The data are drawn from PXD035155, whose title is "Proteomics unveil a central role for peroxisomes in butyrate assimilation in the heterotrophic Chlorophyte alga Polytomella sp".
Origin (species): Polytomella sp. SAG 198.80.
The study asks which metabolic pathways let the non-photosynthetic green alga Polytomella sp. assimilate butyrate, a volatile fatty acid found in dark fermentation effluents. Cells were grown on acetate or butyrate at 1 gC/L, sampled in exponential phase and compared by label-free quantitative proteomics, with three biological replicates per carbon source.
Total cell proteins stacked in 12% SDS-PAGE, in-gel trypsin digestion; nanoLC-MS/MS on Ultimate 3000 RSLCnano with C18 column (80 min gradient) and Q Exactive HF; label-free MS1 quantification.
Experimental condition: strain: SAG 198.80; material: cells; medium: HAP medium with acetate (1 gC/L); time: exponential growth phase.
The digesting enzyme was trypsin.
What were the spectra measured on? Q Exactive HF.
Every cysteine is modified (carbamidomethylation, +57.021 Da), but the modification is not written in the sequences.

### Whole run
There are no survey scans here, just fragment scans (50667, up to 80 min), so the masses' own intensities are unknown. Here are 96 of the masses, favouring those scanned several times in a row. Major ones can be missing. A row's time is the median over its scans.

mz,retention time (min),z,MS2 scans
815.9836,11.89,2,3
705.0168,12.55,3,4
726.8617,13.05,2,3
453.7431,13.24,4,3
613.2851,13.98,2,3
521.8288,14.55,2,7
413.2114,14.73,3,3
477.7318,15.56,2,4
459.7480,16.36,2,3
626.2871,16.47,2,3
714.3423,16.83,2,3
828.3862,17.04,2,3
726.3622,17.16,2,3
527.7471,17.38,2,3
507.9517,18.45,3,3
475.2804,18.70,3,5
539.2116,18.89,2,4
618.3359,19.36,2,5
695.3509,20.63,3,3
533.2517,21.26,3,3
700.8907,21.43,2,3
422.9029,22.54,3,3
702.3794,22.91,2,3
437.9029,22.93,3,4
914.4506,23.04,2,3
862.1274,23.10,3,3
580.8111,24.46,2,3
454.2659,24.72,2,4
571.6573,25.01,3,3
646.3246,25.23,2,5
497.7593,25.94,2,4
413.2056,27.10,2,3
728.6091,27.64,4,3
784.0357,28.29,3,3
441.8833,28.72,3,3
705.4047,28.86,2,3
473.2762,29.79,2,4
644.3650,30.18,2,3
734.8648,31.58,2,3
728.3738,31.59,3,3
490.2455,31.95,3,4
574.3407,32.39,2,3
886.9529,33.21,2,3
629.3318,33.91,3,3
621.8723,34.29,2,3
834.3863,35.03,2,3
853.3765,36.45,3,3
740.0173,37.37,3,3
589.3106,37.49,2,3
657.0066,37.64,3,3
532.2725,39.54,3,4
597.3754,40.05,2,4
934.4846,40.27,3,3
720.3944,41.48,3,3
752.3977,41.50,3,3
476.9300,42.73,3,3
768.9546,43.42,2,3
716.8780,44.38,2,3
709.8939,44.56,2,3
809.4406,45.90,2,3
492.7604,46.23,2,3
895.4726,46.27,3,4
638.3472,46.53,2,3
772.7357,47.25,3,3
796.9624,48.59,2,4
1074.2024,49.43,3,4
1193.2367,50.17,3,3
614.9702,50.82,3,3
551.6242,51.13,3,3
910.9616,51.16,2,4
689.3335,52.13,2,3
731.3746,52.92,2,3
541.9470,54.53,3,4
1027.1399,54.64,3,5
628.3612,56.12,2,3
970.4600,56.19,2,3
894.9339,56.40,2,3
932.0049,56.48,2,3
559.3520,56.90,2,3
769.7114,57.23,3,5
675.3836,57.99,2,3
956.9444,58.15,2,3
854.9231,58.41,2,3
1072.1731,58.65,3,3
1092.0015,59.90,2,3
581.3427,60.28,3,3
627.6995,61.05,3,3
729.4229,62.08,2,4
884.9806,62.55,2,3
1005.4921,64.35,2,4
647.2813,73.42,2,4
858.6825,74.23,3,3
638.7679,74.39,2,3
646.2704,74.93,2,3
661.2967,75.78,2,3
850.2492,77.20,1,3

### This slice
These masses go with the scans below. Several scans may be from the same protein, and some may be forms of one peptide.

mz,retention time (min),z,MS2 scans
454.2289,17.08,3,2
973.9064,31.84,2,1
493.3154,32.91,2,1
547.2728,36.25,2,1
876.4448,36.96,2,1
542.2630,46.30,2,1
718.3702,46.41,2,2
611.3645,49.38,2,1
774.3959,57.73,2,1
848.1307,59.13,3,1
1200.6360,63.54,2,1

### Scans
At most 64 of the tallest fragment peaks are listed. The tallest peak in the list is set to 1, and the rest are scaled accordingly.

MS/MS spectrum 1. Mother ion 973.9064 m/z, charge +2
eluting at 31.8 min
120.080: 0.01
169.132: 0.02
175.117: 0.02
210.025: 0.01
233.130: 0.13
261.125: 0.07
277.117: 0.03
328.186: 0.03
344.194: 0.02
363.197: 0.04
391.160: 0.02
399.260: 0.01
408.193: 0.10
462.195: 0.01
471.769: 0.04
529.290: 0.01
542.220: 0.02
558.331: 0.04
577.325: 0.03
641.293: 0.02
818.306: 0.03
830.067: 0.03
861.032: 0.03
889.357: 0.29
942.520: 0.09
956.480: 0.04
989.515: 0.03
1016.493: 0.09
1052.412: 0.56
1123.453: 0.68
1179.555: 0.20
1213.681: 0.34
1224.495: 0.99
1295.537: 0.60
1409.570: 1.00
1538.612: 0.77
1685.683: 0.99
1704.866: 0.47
Peak identities: -
ID: none found

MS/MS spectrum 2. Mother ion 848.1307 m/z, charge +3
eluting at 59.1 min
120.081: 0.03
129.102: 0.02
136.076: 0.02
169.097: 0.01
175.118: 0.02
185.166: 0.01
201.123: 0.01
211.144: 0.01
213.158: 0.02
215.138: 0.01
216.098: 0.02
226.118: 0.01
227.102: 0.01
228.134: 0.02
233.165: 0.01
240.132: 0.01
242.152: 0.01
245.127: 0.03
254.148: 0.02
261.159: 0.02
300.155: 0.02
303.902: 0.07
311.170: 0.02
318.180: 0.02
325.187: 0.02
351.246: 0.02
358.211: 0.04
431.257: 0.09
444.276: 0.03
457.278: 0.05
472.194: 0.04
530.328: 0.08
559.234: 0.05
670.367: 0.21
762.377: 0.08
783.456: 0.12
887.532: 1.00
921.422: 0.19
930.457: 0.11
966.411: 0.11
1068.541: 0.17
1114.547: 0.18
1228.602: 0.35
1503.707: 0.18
Peak identities:
  261.16 y2 +NK
  318.18 y3 +G
  431.26 y4 +L
  530.33 y5 +V
  887.53 y8 +PFL
  444.28 y8 2+
  670.37 b6
  783.46 b7 +L
  1114.55 b10 +SDE
  1228.60 b11 +N
  129.10 y1-H2O
  240.13 b2-H2O
  185.17 LV-CO internal
  201.12 LS internal
  213.16 LV internal
  216.10 SQ internal
  228.13 NL internal
  245.13 PF internal
  300.16 LD[Methyl]G internal
  325.19 QVP internal
  358.21 PFL internal
  457.28 VPFL internal
  120.08 F immonium
ID: KELD[Methyl]GLLSDENLSQVPFLVLGNK [0.15]; or KE[Methyl]LDGLLSDENLSQVPFLVLGNK [0.15]; or K[Methyl]ELDGLLSDENLSQVPFLVLGNK [0.05]; or anything else [0.65]
Positional isomers that this scan does not fully resolve.

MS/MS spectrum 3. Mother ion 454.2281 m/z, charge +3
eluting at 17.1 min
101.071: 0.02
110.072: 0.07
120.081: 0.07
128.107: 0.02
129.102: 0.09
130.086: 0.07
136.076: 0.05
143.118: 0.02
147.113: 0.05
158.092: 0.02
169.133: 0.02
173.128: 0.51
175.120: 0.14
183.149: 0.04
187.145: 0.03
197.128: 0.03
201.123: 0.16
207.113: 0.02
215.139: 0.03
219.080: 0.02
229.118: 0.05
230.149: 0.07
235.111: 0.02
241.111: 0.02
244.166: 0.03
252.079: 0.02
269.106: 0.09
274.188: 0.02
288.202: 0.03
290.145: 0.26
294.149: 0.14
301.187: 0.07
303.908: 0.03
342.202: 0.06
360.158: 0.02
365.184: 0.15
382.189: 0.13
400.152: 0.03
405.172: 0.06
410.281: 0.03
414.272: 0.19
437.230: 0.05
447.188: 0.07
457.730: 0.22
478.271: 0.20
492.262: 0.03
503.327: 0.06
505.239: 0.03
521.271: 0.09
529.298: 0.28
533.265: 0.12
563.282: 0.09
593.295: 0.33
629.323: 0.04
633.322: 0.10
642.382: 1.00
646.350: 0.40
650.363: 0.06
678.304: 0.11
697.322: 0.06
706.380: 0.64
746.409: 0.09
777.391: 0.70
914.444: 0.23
Peak identities:
  175.12 y1 +R
  290.15 y2 +D
  405.17 y3 +D
  533.27 y4 +K
  646.35 y5 +L
  777.39 y6 +M
  914.44 y7 +H
  457.73 y7 2+
  158.09 y1-NH3
  629.32 y5-NH3
  697.32 b6-H2O
  382.19 LMH internal
  110.07 H immonium
ID: TTLMHMLKDDR [0.98]

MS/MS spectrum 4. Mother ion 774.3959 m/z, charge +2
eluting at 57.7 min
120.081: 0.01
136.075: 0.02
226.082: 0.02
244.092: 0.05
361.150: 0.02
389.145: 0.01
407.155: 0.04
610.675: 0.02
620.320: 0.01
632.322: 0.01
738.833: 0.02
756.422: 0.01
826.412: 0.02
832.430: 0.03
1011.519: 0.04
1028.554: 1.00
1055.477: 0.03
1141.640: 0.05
Peak identities:
  632.32 y4
  832.43 y6 +SL
  1028.55 y8 +PV
  1141.64 y9 +I
  244.09 b2 +EN
  407.16 b3 +Y
  1011.52 y8-NH3
  226.08 b2-H2O
  389.15 b3-H2O
  120.08 F immonium
  136.08 Y immonium
ID: ENYIPVSLFYFR [0.90]

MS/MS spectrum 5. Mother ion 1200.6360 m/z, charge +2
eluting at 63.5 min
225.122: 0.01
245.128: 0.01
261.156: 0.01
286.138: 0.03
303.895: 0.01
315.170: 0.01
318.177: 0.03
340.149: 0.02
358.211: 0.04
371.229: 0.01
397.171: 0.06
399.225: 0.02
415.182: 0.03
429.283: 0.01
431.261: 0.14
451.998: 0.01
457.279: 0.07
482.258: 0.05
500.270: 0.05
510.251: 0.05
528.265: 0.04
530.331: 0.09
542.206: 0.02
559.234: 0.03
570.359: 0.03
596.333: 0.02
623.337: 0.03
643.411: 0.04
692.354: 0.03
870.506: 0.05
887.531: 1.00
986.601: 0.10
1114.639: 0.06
Peak identities:
  261.16 y2 +NK
  318.18 y3 +G
  431.26 y4 +L
  530.33 y5 +V
  643.41 y6 +L
  887.53 y8 +PF
  986.60 y9 +V
  415.18 b4
  528.27 b5 +L
  870.51 y8-NH3
  225.12 b2-H2O
  340.15 b3-H2O
  397.17 b4-H2O
  510.25 b5-H2O
  623.34 b6-H2O
  500.27 a5
  245.13 PF internal
  286.14 LDG internal
  358.21 PFL internal
  371.23 GLLS internal
  399.23 LDGL internal
  457.28 VPFL internal
ID: ELDGLLSDENLSQVPFLVLGNK [0.90]

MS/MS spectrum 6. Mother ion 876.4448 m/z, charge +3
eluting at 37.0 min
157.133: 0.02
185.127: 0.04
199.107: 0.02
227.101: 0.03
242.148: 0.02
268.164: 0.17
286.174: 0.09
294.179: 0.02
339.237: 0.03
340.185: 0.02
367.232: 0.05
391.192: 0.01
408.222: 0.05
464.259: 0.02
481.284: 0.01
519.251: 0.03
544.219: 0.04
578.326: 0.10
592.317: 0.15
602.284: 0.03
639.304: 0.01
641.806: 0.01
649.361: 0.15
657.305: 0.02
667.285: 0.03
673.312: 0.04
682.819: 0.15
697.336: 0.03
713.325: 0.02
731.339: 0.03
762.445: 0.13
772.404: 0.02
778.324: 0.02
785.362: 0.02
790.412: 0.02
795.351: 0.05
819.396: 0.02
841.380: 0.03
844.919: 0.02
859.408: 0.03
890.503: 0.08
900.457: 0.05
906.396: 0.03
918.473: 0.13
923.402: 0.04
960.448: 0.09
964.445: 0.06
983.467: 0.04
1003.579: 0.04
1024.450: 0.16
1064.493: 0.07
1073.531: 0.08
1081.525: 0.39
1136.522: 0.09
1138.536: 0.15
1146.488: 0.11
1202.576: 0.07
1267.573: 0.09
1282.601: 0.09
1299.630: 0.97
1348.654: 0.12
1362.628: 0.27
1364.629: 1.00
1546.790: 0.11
Peak identities:
  294.18 y2 +FK
  408.22 y3 +N
  578.33 y5 +GI
  649.36 y6 +A
  762.45 y7 +L
  890.50 y8 +Q
  1003.58 y9 +L
  1546.79 y14
  464.26 b4
  592.32 b5 +Q
  790.41 b7 +PT
  918.47 b8 +Q
  1081.53 b9 +Y
  391.19 y3-NH3
  1073.53 y19-H2O 2+
  772.40 b7-H2O
  900.46 b8-H2O
  1348.65 b12-H2O
  242.15 LAG internal
  544.22 PTSEE internal
  657.31 PTSEEL internal
ID: VVQHQPTQYPTSEELQLAGINFK [0.99]

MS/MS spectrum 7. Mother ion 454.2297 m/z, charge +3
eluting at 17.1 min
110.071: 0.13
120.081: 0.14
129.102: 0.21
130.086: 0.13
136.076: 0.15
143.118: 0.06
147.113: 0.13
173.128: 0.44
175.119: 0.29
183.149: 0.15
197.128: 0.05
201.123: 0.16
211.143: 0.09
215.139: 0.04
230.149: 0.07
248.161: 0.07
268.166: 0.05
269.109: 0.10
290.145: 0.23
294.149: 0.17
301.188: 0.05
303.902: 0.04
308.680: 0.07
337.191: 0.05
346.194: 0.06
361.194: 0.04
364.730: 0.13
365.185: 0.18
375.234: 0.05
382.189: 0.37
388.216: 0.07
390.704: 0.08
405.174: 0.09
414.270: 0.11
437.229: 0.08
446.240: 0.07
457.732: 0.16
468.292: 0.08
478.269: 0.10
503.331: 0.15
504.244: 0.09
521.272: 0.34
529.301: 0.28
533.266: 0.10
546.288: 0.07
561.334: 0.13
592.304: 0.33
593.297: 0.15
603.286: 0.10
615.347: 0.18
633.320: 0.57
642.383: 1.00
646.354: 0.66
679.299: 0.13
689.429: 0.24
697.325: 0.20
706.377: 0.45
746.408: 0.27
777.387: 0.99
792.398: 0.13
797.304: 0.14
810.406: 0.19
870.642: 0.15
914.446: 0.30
Same precursor as scan 3 and at about the same time. The peaks in common include that scan's y1, y2, y3, y4, y5, y6, y7 and y7 2+.
Peak identities:
  175.12 y1 +R
  290.15 y2 +D
  405.17 y3 +D
  533.27 y4 +K
  646.35 y5 +L
  777.39 y6 +M
  914.45 y7 +H
  457.73 y7 2+
  697.33 b6-H2O
  810.41 b7-H2O
  382.19 LMH internal
  110.07 H immonium
ID: TTLMHMLKDDR [0.95]

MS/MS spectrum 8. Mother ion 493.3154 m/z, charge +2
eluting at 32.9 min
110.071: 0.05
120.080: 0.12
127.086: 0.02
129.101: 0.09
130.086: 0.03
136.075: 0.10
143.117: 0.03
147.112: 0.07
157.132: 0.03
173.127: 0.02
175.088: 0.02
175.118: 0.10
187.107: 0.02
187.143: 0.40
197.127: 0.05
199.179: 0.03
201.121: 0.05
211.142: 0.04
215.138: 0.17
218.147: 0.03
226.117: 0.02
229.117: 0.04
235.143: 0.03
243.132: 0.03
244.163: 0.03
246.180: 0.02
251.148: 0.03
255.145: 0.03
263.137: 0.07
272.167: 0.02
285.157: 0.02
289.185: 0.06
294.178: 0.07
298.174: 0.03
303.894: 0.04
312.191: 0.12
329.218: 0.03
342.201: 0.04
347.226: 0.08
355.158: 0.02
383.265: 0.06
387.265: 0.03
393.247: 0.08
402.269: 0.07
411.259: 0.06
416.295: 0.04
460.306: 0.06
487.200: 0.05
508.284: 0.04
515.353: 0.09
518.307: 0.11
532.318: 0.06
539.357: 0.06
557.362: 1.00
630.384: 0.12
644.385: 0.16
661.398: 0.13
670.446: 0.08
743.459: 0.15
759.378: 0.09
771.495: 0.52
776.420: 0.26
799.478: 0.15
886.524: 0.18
Peak identities:
  147.11 y1 +K
  246.18 y2 +V
  347.23 y3 +T
  460.31 y4 +L
  557.36 y5 +P
  670.45 y6 +I
  771.50 y7 +T
  215.14 b2 +TL
  129.10 y1-H2O
  130.09 y1-NH3
  329.22 y3-H2O
  539.36 y5-H2O
  197.13 b2-H2O
  298.17 b3-H2O
  411.26 b4-H2O
  187.14 a2
  173.13 TV-CO internal
  201.12 TV internal
  211.14 IP internal
  294.18 TIP-H2O internal
  312.19 TIP internal
ID: TLTIPLTVK [0.99]

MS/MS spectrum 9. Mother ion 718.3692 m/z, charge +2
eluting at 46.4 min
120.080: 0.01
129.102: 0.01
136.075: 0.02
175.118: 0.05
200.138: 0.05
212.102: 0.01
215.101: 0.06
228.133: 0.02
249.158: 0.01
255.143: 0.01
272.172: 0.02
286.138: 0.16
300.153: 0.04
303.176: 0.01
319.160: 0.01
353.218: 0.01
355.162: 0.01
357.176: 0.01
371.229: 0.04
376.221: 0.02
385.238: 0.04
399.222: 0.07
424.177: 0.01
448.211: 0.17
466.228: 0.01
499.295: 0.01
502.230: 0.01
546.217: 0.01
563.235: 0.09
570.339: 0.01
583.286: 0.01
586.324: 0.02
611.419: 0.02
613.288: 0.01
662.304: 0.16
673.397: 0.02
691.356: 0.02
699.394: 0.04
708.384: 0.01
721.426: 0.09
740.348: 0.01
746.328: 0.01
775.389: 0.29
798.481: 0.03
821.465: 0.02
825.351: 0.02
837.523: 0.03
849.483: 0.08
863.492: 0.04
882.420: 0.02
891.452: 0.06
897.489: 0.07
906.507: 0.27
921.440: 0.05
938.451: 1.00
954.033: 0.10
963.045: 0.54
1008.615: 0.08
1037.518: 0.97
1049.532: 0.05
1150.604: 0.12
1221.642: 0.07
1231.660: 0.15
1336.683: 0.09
Peak identities:
  175.12 y1 +R
  448.21 y4 +SAD
  563.24 y5 +D
  662.30 y6 +V
  775.39 y7 +L
  938.45 y8 +Y
  1037.52 y9 +V
  1150.60 y10 +I
  1221.64 y11 +A
  215.10 b2 +VD
  286.14 b3 +A
  399.22 b4 +I
  546.22 y5-NH3
  371.23 a4
  300.15 DAI internal
  376.22 IVY internal
  136.08 Y immonium
ID: VDAIVYLVDSADR [0.99]

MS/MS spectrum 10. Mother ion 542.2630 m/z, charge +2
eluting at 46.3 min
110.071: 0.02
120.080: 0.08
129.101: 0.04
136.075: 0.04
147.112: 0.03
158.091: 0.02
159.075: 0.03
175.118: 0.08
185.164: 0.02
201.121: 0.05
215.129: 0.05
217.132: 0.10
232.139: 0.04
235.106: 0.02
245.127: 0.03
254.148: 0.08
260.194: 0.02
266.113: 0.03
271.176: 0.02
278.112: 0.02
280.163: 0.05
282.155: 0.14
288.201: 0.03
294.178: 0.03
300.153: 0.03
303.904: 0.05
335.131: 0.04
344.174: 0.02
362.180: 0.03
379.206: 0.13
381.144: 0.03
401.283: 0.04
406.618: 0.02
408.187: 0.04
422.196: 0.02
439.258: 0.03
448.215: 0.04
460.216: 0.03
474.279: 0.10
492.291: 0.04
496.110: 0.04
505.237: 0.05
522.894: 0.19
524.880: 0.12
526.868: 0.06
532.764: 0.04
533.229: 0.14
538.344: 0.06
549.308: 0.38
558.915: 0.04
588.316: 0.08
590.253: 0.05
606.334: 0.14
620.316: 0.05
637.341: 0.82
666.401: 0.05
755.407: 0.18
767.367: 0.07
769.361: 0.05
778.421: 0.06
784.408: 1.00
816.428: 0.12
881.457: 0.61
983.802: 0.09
Peak identities:
  175.12 y1 +R
  288.20 y2 +L
  474.28 y3 +W
  637.34 y4 +Y
  784.41 y5 +F
  881.46 y6 +P
  158.09 y1-NH3
  271.18 y2-NH3
  620.32 y4-NH3
  217.13 PF-CO internal
  245.13 PF internal
  408.19 PFY internal
  120.08 F immonium
  136.08 Y immonium
ID: SDPFYWLR [0.99]

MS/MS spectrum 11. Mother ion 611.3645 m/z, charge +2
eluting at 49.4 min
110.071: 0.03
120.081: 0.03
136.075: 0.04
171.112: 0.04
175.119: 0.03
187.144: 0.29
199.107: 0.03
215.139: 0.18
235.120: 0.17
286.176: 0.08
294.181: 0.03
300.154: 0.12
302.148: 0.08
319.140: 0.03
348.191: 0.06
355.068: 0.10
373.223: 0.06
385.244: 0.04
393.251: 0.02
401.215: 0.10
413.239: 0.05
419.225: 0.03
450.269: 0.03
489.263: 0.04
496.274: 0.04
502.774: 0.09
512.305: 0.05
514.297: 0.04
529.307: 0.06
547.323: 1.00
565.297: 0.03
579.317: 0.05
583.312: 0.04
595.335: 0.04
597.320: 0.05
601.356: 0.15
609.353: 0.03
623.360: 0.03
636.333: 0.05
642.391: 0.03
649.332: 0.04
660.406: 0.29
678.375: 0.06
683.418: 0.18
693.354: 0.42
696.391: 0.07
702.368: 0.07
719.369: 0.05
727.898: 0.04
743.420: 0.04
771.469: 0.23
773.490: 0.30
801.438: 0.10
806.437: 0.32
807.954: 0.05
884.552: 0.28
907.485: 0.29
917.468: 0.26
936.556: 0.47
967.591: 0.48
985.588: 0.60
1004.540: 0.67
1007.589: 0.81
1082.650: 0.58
Peak identities: -
ID: no confident match

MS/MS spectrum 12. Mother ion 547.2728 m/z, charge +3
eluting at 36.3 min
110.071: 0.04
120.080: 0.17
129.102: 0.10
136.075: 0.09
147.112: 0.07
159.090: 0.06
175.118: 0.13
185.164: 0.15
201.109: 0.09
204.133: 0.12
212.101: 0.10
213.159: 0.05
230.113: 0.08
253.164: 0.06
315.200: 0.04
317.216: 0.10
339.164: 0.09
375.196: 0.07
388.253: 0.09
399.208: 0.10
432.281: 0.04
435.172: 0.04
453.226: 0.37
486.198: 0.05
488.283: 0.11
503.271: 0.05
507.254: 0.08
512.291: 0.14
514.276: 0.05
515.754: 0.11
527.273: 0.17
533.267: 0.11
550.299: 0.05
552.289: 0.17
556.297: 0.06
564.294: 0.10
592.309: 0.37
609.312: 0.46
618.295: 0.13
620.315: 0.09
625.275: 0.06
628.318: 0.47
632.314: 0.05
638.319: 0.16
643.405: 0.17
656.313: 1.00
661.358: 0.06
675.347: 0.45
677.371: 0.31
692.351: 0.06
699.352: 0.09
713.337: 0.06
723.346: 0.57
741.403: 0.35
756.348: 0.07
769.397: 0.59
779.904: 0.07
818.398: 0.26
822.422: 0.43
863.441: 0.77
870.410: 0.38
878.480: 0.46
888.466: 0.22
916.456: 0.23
Peak identities:
  147.11 y1 +K
  432.28 y4 +SVV
  592.31 y5 +C
  723.35 y6 +M
  870.41 y7 +F
  527.27 b4
  656.31 b5 +E
  769.40 b6 +L
  916.46 b7 +F
  129.10 y1-H2O
  253.16 b2-NH3
  175.12 b3-H2O 2+
  628.32 a5
  741.40 a6
  888.47 a7
  120.08 F immonium
ID: IRPCELFMCSVVK isolated at M+1 [0.99]

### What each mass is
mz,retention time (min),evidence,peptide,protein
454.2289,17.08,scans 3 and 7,TTLMHMLKDDR,Uncharacterized protein (A0A7S0VK49)
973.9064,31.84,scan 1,unknown,-
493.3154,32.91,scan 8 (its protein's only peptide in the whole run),TLTIPLTVK,tRNA-dihydrouridine(47) synthase [NAD(P)(+)] (A0A7S0UM72) (rests on one peptide)
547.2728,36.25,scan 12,IRPCELFMCSVVK isolated at M+1,Uncharacterized protein (A0A7S0VK49)
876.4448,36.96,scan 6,VVQHQPTQYPTSEELQLAGINFK,Uncharacterized protein (A0A7S0VK49)
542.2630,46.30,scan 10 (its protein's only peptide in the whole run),SDPFYWLR,Peptidase S9A N-terminal domain-containing protein (A0A7S0VCT8) (rests on one peptide)
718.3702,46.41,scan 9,VDAIVYLVDSADR,Uncharacterized protein (A0A7S0VK49)
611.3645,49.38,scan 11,unknown,-
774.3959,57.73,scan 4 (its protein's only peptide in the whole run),ENYIPVSLFYFR,Glutathione synthase substrate-binding domain-containing protein (A0A7S0VK05) (rests on one peptide)
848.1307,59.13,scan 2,KELD[Methyl]GLLSDENLSQVPFLVLGNK (only a guess),"Uncharacterized protein (A0A7S0VK49), if the peptide is right"
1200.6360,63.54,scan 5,ELDGLLSDENLSQVPFLVLGNK,Uncharacterized protein (A0A7S0VK49)

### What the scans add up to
- Scans 3, 5, 6, 7, 9 and 12: 5 peptides of Uncharacterized protein (PPAR00522_LOCUS21016, A0A7S0VK49, Polytomella parva). These scans cover residues 34-67, 88-100, 109-130 and 164-176 of its 192 residues. Scan 2 may belong here too.